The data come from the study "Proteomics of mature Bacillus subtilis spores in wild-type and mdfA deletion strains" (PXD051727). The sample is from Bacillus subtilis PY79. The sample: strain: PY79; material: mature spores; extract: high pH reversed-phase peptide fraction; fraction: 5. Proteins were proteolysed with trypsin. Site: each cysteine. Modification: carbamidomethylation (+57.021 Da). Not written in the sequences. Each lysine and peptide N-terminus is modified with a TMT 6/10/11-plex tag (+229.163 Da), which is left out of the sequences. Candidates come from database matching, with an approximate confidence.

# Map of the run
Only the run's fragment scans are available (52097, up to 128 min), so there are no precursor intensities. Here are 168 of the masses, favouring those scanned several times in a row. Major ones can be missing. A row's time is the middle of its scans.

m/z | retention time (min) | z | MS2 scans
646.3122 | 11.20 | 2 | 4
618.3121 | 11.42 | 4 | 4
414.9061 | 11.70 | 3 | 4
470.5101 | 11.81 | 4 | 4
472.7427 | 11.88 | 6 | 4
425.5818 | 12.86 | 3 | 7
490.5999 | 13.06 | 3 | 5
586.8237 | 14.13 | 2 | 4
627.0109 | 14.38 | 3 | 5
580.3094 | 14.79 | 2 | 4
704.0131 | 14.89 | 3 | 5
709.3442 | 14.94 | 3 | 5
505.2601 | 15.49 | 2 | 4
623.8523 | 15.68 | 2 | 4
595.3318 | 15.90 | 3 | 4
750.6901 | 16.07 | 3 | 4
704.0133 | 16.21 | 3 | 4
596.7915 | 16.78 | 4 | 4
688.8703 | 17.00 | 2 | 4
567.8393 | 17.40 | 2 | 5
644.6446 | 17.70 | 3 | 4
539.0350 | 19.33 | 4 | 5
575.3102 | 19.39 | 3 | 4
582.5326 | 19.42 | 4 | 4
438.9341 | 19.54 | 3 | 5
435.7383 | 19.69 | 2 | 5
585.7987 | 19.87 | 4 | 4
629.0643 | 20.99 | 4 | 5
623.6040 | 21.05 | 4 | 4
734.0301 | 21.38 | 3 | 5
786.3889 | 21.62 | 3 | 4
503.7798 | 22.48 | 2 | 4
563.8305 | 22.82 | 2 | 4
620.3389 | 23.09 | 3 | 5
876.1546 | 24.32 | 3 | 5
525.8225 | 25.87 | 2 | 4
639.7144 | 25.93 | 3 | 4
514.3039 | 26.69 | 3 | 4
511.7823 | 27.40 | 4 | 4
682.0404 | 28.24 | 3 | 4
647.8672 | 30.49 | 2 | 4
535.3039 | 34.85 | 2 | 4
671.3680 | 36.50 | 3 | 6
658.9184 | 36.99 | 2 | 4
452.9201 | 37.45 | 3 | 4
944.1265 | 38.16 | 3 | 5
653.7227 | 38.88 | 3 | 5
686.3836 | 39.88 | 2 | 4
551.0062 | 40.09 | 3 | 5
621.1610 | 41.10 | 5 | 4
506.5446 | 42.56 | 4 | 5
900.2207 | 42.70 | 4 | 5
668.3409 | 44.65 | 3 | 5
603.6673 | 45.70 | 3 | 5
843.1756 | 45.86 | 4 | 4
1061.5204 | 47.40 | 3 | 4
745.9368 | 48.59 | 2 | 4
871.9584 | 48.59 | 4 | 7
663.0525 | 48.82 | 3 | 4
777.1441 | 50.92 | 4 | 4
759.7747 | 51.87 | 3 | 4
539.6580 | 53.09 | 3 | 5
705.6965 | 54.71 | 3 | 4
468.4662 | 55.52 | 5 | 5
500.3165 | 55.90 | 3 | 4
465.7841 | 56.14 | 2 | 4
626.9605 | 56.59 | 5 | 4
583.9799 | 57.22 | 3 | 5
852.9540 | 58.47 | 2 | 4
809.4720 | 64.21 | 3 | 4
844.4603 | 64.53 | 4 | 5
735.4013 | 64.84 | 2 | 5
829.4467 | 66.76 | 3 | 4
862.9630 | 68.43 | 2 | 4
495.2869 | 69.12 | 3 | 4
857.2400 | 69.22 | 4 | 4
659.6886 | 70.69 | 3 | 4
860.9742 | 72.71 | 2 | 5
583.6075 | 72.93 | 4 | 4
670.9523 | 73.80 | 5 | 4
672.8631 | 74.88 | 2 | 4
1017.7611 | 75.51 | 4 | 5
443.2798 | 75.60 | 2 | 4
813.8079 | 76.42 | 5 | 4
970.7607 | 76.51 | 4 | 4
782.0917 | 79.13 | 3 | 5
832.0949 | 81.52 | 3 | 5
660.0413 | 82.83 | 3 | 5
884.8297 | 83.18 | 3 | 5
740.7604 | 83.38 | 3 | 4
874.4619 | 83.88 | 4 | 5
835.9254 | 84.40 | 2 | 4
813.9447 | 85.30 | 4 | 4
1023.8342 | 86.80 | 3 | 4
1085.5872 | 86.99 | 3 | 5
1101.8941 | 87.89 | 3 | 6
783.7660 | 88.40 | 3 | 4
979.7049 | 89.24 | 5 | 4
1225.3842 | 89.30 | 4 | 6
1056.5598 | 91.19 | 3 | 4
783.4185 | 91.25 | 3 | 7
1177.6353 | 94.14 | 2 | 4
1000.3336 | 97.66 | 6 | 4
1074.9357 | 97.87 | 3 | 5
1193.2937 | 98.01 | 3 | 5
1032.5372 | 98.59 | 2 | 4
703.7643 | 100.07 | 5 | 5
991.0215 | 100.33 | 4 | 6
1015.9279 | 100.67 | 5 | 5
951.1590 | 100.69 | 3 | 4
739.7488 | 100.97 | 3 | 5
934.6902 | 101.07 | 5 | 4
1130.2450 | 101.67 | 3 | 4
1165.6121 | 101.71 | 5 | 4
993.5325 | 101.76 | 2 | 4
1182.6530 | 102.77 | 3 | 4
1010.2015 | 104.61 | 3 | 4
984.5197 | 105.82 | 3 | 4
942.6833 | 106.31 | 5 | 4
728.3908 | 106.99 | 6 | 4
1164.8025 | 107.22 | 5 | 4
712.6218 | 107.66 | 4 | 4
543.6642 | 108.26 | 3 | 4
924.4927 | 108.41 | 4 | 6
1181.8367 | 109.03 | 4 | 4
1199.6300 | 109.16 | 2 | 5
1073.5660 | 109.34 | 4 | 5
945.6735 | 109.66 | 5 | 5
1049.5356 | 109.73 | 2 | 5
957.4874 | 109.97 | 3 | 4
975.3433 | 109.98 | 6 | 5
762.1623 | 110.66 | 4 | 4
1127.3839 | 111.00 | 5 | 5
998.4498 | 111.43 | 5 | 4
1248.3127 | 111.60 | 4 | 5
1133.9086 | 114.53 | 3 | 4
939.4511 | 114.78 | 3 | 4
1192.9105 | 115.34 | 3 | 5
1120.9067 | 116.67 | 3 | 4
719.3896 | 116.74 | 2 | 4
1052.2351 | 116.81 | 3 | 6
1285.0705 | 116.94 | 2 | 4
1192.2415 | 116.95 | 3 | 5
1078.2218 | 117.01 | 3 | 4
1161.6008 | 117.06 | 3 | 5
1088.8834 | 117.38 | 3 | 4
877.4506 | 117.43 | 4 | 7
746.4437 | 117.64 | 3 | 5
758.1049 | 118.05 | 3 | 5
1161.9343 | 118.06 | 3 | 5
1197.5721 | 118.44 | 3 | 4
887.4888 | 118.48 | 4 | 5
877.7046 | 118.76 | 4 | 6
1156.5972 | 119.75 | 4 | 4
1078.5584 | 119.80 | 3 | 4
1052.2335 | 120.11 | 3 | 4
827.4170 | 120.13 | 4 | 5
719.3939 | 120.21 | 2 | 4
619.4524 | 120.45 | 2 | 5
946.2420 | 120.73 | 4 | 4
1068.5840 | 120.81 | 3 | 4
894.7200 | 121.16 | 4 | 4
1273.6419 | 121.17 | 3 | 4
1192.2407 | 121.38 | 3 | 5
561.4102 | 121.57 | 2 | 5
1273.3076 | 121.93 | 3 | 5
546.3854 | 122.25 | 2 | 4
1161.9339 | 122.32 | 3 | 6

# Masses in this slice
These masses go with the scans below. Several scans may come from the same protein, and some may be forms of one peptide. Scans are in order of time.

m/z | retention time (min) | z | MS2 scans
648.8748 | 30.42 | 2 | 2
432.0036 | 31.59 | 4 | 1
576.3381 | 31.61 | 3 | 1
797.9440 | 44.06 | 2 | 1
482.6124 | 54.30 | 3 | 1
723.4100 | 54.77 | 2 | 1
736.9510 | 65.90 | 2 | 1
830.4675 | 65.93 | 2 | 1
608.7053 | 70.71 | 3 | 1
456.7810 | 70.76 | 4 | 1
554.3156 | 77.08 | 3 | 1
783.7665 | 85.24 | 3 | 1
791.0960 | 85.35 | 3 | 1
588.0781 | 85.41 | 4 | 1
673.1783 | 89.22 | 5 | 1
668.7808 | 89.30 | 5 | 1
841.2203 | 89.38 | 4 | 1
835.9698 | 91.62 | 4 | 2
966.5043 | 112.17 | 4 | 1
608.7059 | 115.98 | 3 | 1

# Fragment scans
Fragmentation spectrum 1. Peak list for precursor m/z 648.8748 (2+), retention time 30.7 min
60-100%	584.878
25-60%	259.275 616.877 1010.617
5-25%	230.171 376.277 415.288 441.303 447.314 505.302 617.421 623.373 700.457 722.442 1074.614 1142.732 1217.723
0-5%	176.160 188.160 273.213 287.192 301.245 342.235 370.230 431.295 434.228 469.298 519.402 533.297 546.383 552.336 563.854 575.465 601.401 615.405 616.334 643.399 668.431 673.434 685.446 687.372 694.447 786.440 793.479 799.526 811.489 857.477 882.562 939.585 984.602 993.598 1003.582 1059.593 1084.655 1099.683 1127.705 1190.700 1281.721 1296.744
What each peak is: 616.877 is precursor-CH4SO++, 230.171 is tag ion, 447.314 is y2, 505.302 is a3, 700.457 is y5-CH4SO, 376.277 is y1, 617.421 is y4, 546.383 is y3, 469.298 is b3-CH4SO, 799.526 is y6-CH4SO, 370.230 is b2-CH4SO, 1296.744 is precursor, 287.192 is b1, 687.372 is b5-CH4SO, 786.440 is b6-CH4SO, 434.228 is b2, 616.334 is b4-CH4SO, 857.477 is b7-CH4SO, 533.297 is b3
What it could be:
1. GM[Oxidation]VM[Oxidation]AVAK, fairly confident
Protein: Threonine synthase (thrC, P04990)

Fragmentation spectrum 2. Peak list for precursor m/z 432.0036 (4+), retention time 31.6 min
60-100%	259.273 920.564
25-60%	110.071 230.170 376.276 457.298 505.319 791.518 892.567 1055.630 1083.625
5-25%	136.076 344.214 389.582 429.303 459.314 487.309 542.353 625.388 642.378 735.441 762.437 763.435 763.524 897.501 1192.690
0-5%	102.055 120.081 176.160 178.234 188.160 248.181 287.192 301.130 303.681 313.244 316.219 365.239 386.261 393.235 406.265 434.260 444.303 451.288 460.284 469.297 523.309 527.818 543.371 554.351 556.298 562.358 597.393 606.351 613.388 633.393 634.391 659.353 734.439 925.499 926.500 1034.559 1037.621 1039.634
What each peak is: 920.564 is b4, 1055.630 is a5, 892.567 is a4, 110.071 is imm. H, 505.319 is y2, 230.170 is tag ion, 376.276 is y1, 791.518 is b3, 1083.625 is b5, 642.378 is y3, 136.076 is imm. Y, 763.524 is a3, 487.309 is y2-H2O, 287.192 is b1, 120.081 is imm. F, 434.260 is b2, 102.055 is imm. E, 406.265 is a2
What it could be:
1. GFKEYHEK, confident
Protein: Threonine synthase (thrC, P04990)

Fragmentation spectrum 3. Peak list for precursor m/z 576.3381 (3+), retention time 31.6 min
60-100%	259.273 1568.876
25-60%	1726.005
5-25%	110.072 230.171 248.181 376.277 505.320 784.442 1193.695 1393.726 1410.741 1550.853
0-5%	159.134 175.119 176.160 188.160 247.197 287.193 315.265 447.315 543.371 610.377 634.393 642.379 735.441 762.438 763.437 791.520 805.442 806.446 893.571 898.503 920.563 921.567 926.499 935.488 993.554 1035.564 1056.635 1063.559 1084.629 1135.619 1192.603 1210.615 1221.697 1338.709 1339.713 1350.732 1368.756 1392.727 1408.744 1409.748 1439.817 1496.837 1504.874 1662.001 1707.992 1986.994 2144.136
What each peak is: 230.171 is tag ion, 376.277 is y1, 110.072 is imm. H, 505.320 is y2, 642.379 is y3, 921.567 is b4 iso1, 920.563 is b4, 806.446 is y4 iso1, 287.193 is b1, 805.442 is y4, 791.520 is b3
What it could be:
1. GFKEYHEK selected as M+2, fairly confident
Protein: Threonine synthase (thrC, P04990)

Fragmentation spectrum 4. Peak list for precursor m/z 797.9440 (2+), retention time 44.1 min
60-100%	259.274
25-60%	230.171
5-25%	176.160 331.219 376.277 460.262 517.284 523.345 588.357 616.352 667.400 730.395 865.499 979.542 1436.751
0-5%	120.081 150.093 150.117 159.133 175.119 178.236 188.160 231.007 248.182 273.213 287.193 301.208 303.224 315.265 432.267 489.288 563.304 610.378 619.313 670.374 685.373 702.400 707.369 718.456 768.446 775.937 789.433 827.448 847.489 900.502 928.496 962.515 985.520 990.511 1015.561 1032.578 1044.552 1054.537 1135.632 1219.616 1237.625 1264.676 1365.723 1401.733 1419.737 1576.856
What each peak is: 230.171 is tag ion, 865.499 is y6, 730.395 is b5, 517.284 is b3, 588.357 is a4, 376.277 is y1, 460.262 is b2, 616.352 is b4, 667.400 is y4, 979.542 is y7, 331.219 is b1, 523.345 is y2, 702.400 is a5, 1135.632 is y9, 303.224 is a1, 768.446 is y5, 610.378 is y3, 432.267 is a2, 789.433 is precursor-NH3++, 847.489 is y6-H2O, 962.515 is y7-NH3, 928.496 is b7, 489.288 is a3, 1264.676 is y10, 985.520 is b8, 827.448 is b6, 120.081 is imm. F, 900.502 is a7, 1219.616 is b10, 1054.537 is b9-H2O
What it could be:
1. TEGVNPTGSFK, confident
Protein: Threonine synthase (thrC, P04990)

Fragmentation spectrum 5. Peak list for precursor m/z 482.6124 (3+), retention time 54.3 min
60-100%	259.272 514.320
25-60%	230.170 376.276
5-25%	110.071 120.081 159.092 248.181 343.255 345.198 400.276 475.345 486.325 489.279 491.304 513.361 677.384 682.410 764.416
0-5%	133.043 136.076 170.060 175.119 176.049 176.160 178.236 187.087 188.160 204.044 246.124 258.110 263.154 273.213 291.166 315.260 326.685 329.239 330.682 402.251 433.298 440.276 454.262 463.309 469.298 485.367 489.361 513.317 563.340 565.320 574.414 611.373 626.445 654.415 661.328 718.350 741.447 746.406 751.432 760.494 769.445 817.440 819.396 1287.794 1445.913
What each peak is: 514.320 is b3, 376.276 is y1, 230.170 is tag ion, 491.304 is y2, 400.276 is b2, 764.416 is y4, 486.325 is a3, 159.092 is imm. W, 677.384 is y3, 343.255 is b1, 682.410 is b5, 654.415 is a5, 315.260 is a1, 751.432 is b6-H2O, 611.373 is b4, 330.682 is y3-NH3++, 741.447 is a6, 769.445 is b6, 746.406 is y4-H2O, 817.440 is y5-H2O
What it could be:
1. IGNPASWDK, confident
Protein: Threonine synthase (thrC, P04990)

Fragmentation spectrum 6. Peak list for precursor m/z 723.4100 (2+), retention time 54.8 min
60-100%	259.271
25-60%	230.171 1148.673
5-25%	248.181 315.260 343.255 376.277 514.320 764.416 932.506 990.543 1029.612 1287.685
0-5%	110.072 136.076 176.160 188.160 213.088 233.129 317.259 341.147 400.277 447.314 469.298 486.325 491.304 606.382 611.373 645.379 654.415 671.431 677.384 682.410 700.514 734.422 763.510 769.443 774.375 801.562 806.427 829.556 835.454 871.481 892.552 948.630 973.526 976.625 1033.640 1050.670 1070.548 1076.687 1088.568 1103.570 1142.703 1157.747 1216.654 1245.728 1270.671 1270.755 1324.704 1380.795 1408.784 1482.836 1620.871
The same neutral mass as scan 5, in a different charge state and at about the same time. The peaks in common include that scan's b3, b4, b5, b6, y1, y2, y3 and y4.
What each peak is: 230.171 is tag ion, 376.277 is y1, 514.320 is b3, 932.506 is y6, 315.260 is a1, 343.255 is b1, 764.416 is y4, 400.277 is b2, 1103.570 is y8, 486.325 is a3, 1070.548 is b8, 677.384 is y3, 491.304 is y2, 682.410 is b5, 769.443 is b6, 654.415 is a5, 611.373 is b4, 835.454 is y5
What it could be:
1. IGNPASWDK, confident
Protein: Threonine synthase (thrC, P04990)

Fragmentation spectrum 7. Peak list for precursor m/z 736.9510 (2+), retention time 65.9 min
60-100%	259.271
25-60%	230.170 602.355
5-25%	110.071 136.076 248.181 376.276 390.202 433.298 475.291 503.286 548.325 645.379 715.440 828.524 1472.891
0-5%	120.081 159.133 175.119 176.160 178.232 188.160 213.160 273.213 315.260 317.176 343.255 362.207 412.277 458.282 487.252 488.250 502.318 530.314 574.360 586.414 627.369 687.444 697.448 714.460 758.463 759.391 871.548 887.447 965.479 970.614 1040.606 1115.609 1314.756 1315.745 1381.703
What each peak is: 230.170 is tag ion, 602.355 is b3, 433.298 is y2, 645.379 is y4, 715.440 is b4, 390.202 is b1, 503.286 is b2, 376.276 is y1, 1472.891 is precursor, 548.325 is y3, 828.524 is b5, 475.291 is a2, 362.207 is a1, 574.360 is a3, 627.369 is y4-H2O, 758.463 is y5, 687.444 is a4, 871.548 is y6, 1040.606 is b7, 213.160 is internal-IV, 970.614 is y7, 530.314 is y3-H2O
What it could be:
1. CIVIIPN[Deamidated]GK, confident
Protein: Threonine synthase (thrC, P04990)

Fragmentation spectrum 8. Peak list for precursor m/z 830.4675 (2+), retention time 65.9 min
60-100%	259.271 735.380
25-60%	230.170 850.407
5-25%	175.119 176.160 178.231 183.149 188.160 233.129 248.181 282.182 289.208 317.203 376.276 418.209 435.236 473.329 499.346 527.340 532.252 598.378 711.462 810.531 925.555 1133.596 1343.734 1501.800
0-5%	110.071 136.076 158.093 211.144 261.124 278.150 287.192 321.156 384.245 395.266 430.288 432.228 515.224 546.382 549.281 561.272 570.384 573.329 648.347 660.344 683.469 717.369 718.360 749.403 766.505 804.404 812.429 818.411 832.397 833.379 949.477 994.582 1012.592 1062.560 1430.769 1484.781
What each peak is: 735.380 is y6, 230.170 is tag ion, 850.407 is y7, 598.378 is b4, 317.203 is b1, 418.209 is y3-NH3, 711.462 is b5, 289.208 is a1, 175.119 is y1, 1343.734 is y12, 435.236 is y3, 810.531 is b6, 282.182 is internal-PIA, 1133.596 is y10, 527.340 is b3, 532.252 is y4-NH3, 925.555 is b7, 499.346 is a3, 183.149 is internal-PI-CO, 233.129 is internal-PY-CO, 833.379 is y7-NH3, 949.477 is y8, 321.156 is y2-NH3, 570.384 is a4, 211.144 is internal-PI, 136.076 is imm. Y, 1062.560 is y9, 395.266 is internal-PIAL, 683.469 is a5, 1012.592 is b8, 261.124 is internal-PY, 549.281 is y4, 648.347 is y5, 158.093 is y1-NH3, 832.397 is y7-H2O, 718.360 is y6-NH3, 994.582 is b8-H2O, 717.369 is y6-H2O
What it could be:
1. SPIALVN[Deamidated]SVNPYR, confident
Protein: Threonine synthase (thrC, P04990)

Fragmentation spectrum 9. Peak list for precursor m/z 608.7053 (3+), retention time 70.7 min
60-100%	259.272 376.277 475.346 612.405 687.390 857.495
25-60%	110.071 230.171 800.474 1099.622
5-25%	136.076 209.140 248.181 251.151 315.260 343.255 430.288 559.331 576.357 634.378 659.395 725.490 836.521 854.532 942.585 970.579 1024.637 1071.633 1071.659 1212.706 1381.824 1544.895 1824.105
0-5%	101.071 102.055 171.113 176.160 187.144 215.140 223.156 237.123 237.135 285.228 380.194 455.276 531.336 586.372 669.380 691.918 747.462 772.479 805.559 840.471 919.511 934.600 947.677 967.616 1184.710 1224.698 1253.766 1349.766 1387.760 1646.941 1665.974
What each peak is: 857.495 is b6, 475.346 is y2, 376.277 is y1, 612.405 is y3, 687.390 is b4, 1099.622 is b8, 110.071 is imm. H, 800.474 is b5, 230.171 is tag ion, 559.331 is b3, 970.579 is b7, 725.490 is y4, 854.532 is y5, 1212.706 is b9, 659.395 is a4, 343.255 is b1, 1024.637 is y7, 430.288 is b2, 942.585 is a7, 836.521 is y5-H2O, 1824.105 is precursor, 1071.633 is a8, 209.140 is internal-HV-CO, 251.151 is internal-LH, 315.260 is a1, 237.135 is internal-HV, 772.479 is a5, 840.471 is b6-NH3, 531.336 is a3, 380.194 is internal-ELH, 102.055 is imm. E, 669.380 is b4-H2O, 171.113 is internal-LG, 967.616 is y6, 1184.710 is a9, 101.071 is imm. Q, 1349.766 is b10, 223.156 is internal-LH-CO
What it could be:
1. LSEQLGIELHVK, confident
Protein: Threonine synthase (thrC, P04990)

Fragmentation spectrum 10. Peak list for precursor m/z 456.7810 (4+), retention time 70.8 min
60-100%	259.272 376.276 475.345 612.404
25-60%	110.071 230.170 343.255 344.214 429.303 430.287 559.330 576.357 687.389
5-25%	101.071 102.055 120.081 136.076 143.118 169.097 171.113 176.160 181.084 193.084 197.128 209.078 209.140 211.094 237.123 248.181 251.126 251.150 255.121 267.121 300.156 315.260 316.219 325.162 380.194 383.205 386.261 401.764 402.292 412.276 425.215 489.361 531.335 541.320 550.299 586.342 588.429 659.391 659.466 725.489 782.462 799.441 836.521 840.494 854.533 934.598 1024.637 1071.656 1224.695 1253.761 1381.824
The same neutral mass as scan 9, in a different charge state and at about the same time. Recurring here: that scan's b3, b4, y1, y2, y3, y4, y5 and y7.
What each peak is: 612.404 is y3, 376.276 is y1, 475.345 is y2, 230.170 is tag ion, 559.330 is b3, 343.255 is b1, 687.389 is b4, 430.287 is b2, 110.071 is imm. H, 725.489 is y4, 1024.637 is y7, 143.118 is internal-LG-CO, 659.391 is a4, 531.335 is a3, 315.260 is a1, 412.276 is b2-H2O, 854.533 is y5, 171.113 is internal-LG, 836.521 is y5-H2O, 300.156 is internal-GIE, 102.055 is imm. E, 251.150 is internal-LH, 101.071 is imm. Q, 402.292 is a2, 380.194 is internal-ELH, 782.462 is b5-H2O, 541.320 is b3-H2O
What it could be:
1. LSEQLGIELHVK, confident
Protein: Threonine synthase (thrC, P04990)

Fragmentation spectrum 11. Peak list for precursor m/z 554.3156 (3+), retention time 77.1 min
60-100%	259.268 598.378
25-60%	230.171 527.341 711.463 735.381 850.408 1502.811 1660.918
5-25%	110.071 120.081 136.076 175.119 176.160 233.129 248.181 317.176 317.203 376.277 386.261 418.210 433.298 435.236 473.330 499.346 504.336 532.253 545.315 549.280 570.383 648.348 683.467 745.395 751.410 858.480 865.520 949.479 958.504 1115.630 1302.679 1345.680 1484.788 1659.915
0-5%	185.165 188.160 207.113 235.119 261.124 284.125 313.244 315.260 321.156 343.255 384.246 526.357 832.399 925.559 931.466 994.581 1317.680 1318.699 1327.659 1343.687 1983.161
What each peak is: 598.378 is b4, 711.463 is b5, 850.408 is y7, 230.171 is tag ion, 527.341 is b3, 735.381 is y6, 136.076 is imm. Y, 549.280 is y4, 317.203 is b1, 435.236 is y3, 418.210 is y3-NH3, 499.346 is a3, 175.119 is y1, 949.479 is y8, 570.383 is a4, 648.348 is y5, 233.129 is internal-PY-CO, 532.253 is y4-NH3, 386.261 is a2, 683.467 is a5, 261.124 is internal-PY, 994.581 is b8-H2O, 832.399 is y7-H2O, 931.466 is y8-H2O, 321.156 is y2-NH3, 925.559 is b7
What it could be:
1. SPIALVN[Deamidated]SVNPYR selected as M+1, fairly confident
Protein: Threonine synthase (thrC, P04990)

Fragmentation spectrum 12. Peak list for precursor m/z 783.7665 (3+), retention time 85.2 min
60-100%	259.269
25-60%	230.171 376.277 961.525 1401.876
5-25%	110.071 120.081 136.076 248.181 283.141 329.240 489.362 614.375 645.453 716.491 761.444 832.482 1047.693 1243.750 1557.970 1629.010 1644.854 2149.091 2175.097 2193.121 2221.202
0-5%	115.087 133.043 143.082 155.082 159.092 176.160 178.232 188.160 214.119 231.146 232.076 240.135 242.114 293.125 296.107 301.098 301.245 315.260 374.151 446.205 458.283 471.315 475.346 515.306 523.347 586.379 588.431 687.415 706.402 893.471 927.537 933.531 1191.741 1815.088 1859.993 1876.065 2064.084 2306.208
What each peak is: 230.171 is tag ion, 961.525 is b7, 376.277 is y1, 645.453 is y4, 716.491 is y5, 489.362 is y2, 832.482 is b6, 761.444 is b5, 614.375 is b4, 120.081 is imm. F, 329.240 is b1, 933.531 is a7, 515.306 is b3, 586.379 is a4, 133.043 is imm. C(cam), 458.283 is b2, 301.245 is a1, 588.431 is y3, 242.114 is internal-PGS
What it could be:
1. VEGVFAEPGSCASIAGVLK, confident
Protein: Threonine synthase (thrC, P04990)

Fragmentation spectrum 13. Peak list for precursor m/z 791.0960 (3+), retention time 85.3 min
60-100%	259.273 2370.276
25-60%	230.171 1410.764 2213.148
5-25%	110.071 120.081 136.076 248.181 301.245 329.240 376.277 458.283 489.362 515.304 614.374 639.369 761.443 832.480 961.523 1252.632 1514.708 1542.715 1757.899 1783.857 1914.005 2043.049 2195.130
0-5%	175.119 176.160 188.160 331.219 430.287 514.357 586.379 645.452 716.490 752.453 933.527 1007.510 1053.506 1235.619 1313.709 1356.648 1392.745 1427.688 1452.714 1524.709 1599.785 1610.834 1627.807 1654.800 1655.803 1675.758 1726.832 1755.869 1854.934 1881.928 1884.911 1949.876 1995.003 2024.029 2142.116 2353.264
What each peak is: nothing assigned
What it could be: none found

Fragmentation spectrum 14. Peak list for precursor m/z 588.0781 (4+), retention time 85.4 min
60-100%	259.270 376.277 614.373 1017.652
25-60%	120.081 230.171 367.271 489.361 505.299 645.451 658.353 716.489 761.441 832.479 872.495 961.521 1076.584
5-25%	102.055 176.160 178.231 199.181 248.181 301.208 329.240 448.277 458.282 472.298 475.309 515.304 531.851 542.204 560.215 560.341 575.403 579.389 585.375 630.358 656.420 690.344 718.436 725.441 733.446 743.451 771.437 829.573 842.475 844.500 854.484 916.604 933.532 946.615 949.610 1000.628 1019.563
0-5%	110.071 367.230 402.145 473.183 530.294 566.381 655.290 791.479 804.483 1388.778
Same neutral mass as scan 12, at another charge and at about the same time. Recurring here: scan 12's b4, b5, b6, b7, y1, y2, y4 and y5.
What each peak is: 376.277 is y1, 614.373 is b4, 761.441 is b5, 489.361 is y2, 961.521 is b7, 120.081 is imm. F, 832.479 is b6, 230.171 is tag ion, 645.451 is y4, 716.489 is y5, 515.304 is b3, 458.282 is b2, 916.604 is y7, 329.240 is b1, 102.055 is imm. E, 733.446 is a5, 560.215 is internal-PGSCAS, 829.573 is y6, 933.532 is a7, 473.183 is internal-PGSCA, 402.145 is internal-PGSC, 1388.778 is y12, 804.483 is a6
What it could be:
1. VEGVFAEPGSCASIAGVLK, confident
Protein: Threonine synthase (thrC, P04990)

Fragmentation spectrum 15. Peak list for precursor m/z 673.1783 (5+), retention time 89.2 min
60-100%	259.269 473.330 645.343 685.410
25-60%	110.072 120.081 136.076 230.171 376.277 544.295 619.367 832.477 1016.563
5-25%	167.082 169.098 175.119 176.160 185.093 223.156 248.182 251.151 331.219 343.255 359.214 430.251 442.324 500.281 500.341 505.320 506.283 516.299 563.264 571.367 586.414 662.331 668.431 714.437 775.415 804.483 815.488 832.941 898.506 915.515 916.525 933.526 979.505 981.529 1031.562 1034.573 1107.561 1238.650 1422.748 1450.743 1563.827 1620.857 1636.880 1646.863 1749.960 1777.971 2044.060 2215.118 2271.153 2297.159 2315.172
What each peak is: 473.330 is y2, 110.072 is imm. H, 230.171 is tag ion, 619.367 is b3, 120.081 is imm. F, 376.277 is y1, 359.214 is b1, 815.488 is b5, 2215.118 is b18, 506.283 is b2, 1777.971 is b14, 1450.743 is b11, 1646.863 is b13-H2O, 586.414 is y3, 1563.827 is b12, 2044.060 is b16, 1749.960 is a14, 1422.748 is a11, 331.219 is a1
What it could be:
1. EFLPVTDQTPALTLHEGNTPLIHLPK plus a sodium ion in place of a proton (+21.982 Da), site not determined, fairly confident
Protein: Threonine synthase (thrC, P04990)

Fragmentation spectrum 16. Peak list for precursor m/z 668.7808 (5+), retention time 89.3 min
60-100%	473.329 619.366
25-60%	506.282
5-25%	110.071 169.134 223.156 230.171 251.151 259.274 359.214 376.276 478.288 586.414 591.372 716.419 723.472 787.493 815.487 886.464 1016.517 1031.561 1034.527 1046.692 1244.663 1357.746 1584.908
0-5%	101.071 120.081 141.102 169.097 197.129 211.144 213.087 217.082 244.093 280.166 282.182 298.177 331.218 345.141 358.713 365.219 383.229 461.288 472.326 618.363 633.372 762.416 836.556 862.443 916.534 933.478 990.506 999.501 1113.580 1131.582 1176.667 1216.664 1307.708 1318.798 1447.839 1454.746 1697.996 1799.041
Compared with scan 15, the neutral mass is about 21.99 Da lighter. Recurring here: that scan's b1, b2, b3, b5, y1, y2 and y3.
What each peak is: 473.329 is y2, 619.366 is b3, 506.282 is b2, 110.071 is imm. H, 815.487 is b5, 359.214 is b1, 376.276 is y1, 586.414 is y3, 723.472 is y4, 591.372 is a3, 230.171 is tag ion, 251.151 is internal-LH, 1584.908 is y12, 478.288 is a2, 1046.692 is y7, 716.419 is b4, 169.134 is internal-PV-CO, 223.156 is internal-LH-CO, 787.493 is a5, 1031.561 is b7, 169.097 is internal-PA, 217.082 is internal-TD, 1318.798 is y10, 345.141 is internal-TDQ, 244.093 is internal-DQ, 120.081 is imm. F, 282.182 is internal-PAL, 197.129 is internal-PV, 1447.839 is y11, 633.372 is internal-PALTLH, 836.556 is y5, 1799.041 is y14, 298.177 is internal-PVT, 1697.996 is y13, 331.218 is a1, 280.166 is internal-PVT-H2O, 916.534 is b6, 211.144 is internal-LP, 383.229 is internal-TPAL, 141.102 is internal-PA-CO, 101.071 is imm. Q, 461.288 is internal-PLIH
What it could be:
1. EFLPVTDQTPALTLHEGNTPLIHLPK, confident
Protein: Threonine synthase (thrC, P04990)

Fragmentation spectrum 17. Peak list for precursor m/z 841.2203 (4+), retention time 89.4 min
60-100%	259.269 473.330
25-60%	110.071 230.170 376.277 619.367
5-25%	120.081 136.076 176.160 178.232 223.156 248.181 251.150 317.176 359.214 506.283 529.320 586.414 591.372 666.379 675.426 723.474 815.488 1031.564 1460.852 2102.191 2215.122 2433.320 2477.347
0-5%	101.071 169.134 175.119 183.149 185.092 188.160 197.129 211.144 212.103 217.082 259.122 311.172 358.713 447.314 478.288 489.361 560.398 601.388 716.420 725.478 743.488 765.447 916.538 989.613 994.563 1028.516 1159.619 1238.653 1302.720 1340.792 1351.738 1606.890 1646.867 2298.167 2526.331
Same neutral mass as scan 15, in a different charge state and at about the same time. A modification may sit on another residue here, which would move the fragments between the two sites. Recurring here: that scan's b1, b2, b3, b5, b18, y1, y2 and y3.
What each peak is: 473.330 is y2, 619.367 is b3, 230.170 is tag ion, 376.277 is y1, 110.071 is imm. H, 815.488 is b5, 506.283 is b2, 1031.564 is b7, 359.214 is b1, 586.414 is y3, 2102.191 is y17, 251.150 is internal-LH, 2215.122 is b18, 723.474 is y4, 120.081 is imm. F, 223.156 is internal-LH-CO, 591.372 is a3, 2298.167 is b19-H2O, 1606.890 is y12, 916.538 is b6, 1159.619 is b8, 183.149 is internal-LP-CO, 169.134 is internal-PV-CO, 197.129 is internal-PV, 2526.331 is b21, 994.563 is y16-NH3++, 217.082 is internal-TD, 211.144 is internal-LP, 478.288 is a2, 716.420 is b4, 101.071 is imm. Q
What it could be:
1. EFLPVTDQTPALTLHEGNTPLIHLPK + a sodium ion in place of a proton (+21.982 Da) (site open), fairly confident
Protein: Threonine synthase (thrC, P04990)

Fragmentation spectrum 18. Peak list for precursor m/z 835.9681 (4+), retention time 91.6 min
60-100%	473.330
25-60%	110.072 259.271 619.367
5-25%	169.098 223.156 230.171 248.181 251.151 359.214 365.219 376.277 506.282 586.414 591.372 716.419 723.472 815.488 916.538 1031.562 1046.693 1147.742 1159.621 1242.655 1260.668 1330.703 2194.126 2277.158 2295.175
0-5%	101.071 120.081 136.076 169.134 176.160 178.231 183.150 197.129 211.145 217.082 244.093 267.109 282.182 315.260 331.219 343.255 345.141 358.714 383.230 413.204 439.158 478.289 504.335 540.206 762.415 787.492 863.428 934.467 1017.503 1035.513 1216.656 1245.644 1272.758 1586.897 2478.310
Against scan 16, the neutral mass is about 0.98 Da heavier. Recurring here: that scan's b5, b6, b7, y1, y2, y3, y4 and y7.
What each peak is: 473.330 is y2, 619.367 is b3, 110.072 is imm. H, 815.488 is b5, 506.282 is b2, 230.171 is tag ion, 376.277 is y1, 1031.562 is b7, 586.414 is y3, 1260.668 is b9, 723.472 is y4, 916.538 is b6, 359.214 is b1, 251.151 is internal-LH, 591.372 is a3, 1159.621 is b8, 2194.126 is b18, 223.156 is internal-LH-CO, 1147.742 is y8, 2295.175 is b19, 1046.693 is y7, 169.098 is internal-PA, 716.419 is b4, 2277.158 is b19-H2O, 1242.655 is b9-H2O, 267.109 is internal-HE, 787.492 is a5, 439.158 is internal-HEGN[Deamidated], 120.081 is imm. F, 217.082 is internal-TD, 345.141 is internal-TDQ, 211.145 is internal-LP, 169.134 is internal-PV-CO, 478.289 is a2, 282.182 is internal-PAL, 183.150 is internal-LP-CO, 331.219 is a1, 413.204 is internal-PVTD, 101.071 is imm. Q, 244.093 is internal-DQ, 383.230 is internal-TPAL, 197.129 is internal-PV
What it could be:
1. EFLPVTDQTPALTLHEGN[Deamidated]TPLIHLPK, fairly confident
Protein: Threonine synthase (thrC, P04990)

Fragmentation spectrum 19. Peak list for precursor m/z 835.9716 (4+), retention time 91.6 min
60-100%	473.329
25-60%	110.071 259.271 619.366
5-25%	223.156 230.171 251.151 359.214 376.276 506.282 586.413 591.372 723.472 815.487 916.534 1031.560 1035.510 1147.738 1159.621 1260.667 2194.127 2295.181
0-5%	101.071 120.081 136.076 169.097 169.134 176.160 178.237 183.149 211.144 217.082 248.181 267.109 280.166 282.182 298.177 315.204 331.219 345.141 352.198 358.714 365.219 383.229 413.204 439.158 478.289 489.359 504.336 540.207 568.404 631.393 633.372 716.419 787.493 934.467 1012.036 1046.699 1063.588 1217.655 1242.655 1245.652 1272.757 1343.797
What each peak is: 473.329 is y2, 619.366 is b3, 110.071 is imm. H, 815.487 is b5, 376.276 is y1, 506.282 is b2, 230.171 is tag ion, 1031.560 is b7, 1260.667 is b9, 586.413 is y3, 251.151 is internal-LH, 359.214 is b1, 723.472 is y4, 1147.738 is y8, 591.372 is a3, 223.156 is internal-LH-CO, 916.534 is b6, 2194.127 is b18, 1159.621 is b8, 2295.181 is b19, 716.419 is b4, 169.097 is internal-PA, 787.493 is a5, 439.158 is internal-HEGN[Deamidated], 267.109 is internal-HE, 120.081 is imm. F, 217.082 is internal-TD, 478.289 is a2, 211.144 is internal-LP, 1242.655 is b9-H2O, 633.372 is internal-PALTLH, 298.177 is internal-PVT, 345.141 is internal-TDQ, 183.149 is internal-LP-CO, 282.182 is internal-PAL, 1046.699 is y7, 413.204 is internal-PVTD, 352.198 is internal-TLH, 383.229 is internal-TPAL, 101.071 is imm. Q, 280.166 is internal-PVT-H2O, 568.404 is y3-H2O, 331.219 is a1
What it could be:
1. EFLPVTDQTPALTLHEGN[Deamidated]TPLIHLPK, doubtful
2. EFLPVTDQTPALTLHEGNTPLIHLPK selected as M+1, doubtful
Protein: Threonine synthase (thrC, P04990), if the peptide is right

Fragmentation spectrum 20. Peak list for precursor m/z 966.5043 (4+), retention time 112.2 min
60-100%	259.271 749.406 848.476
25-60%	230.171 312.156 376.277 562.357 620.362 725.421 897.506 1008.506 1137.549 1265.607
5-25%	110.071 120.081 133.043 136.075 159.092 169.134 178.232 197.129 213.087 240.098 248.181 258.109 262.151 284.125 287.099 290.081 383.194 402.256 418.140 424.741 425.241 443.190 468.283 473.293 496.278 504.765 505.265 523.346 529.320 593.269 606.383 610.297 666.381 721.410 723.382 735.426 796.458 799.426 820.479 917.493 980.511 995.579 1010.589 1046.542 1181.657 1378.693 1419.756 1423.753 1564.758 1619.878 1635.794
What each peak is: 749.406 is b5, 848.476 is b6, 376.277 is y1, 897.506 is y5, 562.357 is y2, 725.421 is y3, 1008.506 is b7, 1137.549 is b8, 312.156 is internal-PDV, 230.171 is tag ion, 1265.607 is b9, 620.362 is b4, 213.087 is internal-PD, 796.458 is y4, 1619.878 is y13, 1378.693 is b10, 473.293 is b3, 159.092 is imm. W, 496.278 is internal-PDVLA, 1181.657 is y8, 425.241 is internal-PDVL, 418.140 is internal-CEQ, 120.081 is imm. F, 290.081 is internal-CE, 169.134 is internal-PV-CO, 136.075 is imm. Y, 133.043 is imm. C(cam), 258.109 is internal-EQ, 284.125 is internal-APD, 1564.758 is b12, 1010.589 is y6, 1419.756 is y25-NH3++, 383.194 is internal-APDV, 721.410 is a5, 240.098 is internal-EQ-H2O, 980.511 is a7, 402.256 is b2, 820.479 is a6, 197.129 is internal-PV, 1635.794 is b13, 1423.753 is y11
What it could be:
1. TAAFEVCEQLGEAPDVLAIPVGNAGNITAYWK, confident
Protein: Threonine synthase (thrC, P04990)

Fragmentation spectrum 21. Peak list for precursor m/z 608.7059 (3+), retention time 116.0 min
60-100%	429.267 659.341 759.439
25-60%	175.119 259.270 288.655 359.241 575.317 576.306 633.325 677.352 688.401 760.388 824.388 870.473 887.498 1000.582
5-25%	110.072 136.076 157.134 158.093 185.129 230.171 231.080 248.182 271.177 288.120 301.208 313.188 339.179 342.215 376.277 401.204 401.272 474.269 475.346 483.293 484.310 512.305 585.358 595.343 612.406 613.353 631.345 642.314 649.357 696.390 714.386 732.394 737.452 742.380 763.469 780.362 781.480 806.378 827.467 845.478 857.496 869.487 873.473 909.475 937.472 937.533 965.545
Same neutral mass as scan 10, at another charge, but 45 min later. Shared peaks include scan 10's y1, y2 and y3.
What each peak is: 230.171 is tag ion, 376.277 is y1, 857.496 is b6, 110.072 is imm. H, 475.346 is y2, 612.406 is y3, 484.310 is y6++
What it could be:
1. LSEQLGIELHVK, fairly confident
Protein: Threonine synthase (thrC, P04990)
Apparently also in the isolation window: AQM[Oxidation]TM[Oxidation]IQAITDALR [z=3] - 175.119 is y1, 359.241 is y3, 429.267 is b2, 474.269 is y4, 575.317 is y5, 576.306 is b3, 677.352 is b4, 688.401 is y6, 759.439 is y7, 824.388 is b5, 887.498 is y8, 937.472 is b6, 1000.582 is y9

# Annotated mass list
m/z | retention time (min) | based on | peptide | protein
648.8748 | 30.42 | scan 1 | GM[Oxidation]VM[Oxidation]AVAK | thrC
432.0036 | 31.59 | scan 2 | GFKEYHEK | thrC
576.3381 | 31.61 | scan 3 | GFKEYHEK selected as M+2 | thrC
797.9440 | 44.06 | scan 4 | TEGVNPTGSFK | thrC
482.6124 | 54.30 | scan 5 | IGNPASWDK | thrC
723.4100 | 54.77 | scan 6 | IGNPASWDK | thrC
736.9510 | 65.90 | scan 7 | CIVIIPN[Deamidated]GK | thrC
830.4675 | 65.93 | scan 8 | SPIALVN[Deamidated]SVNPYR | thrC
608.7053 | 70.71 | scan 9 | LSEQLGIELHVK | thrC
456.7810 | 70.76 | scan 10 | LSEQLGIELHVK | thrC
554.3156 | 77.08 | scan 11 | SPIALVN[Deamidated]SVNPYR selected as M+1 | thrC
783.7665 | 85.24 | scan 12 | VEGVFAEPGSCASIAGVLK | thrC
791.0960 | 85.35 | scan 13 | unknown | -
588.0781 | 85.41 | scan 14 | VEGVFAEPGSCASIAGVLK | thrC
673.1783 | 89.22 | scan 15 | EFLPVTDQTPALTLHEGNTPLIHLPK, carrying a sodium ion in place of a proton (+21.982 Da) at an undetermined site | thrC
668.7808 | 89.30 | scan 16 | EFLPVTDQTPALTLHEGNTPLIHLPK | thrC
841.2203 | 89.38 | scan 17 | EFLPVTDQTPALTLHEGNTPLIHLPK with a sodium ion in place of a proton (+21.982 Da); the site is not settled | thrC
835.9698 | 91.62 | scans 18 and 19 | EFLPVTDQTPALTLHEGN[Deamidated]TPLIHLPK | thrC
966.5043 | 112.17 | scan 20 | TAAFEVCEQLGEAPDVLAIPVGNAGNITAYWK | thrC
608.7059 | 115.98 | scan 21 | LSEQLGIELHVK | thrC

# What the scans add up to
- Scans 1, 2, 3, 4, 5, 6, 7, 8, 9, 10, 11, 12, 14, 15, 16, 17, 18, 20 and 21: 10 peptides of Threonine synthase (thrC, P04990). These scans cover residues 11-59, 62-69, 101-109, 146-158, 164-203, 240-248 and 278-296 of its 352 residues. Scan 19 may belong here too.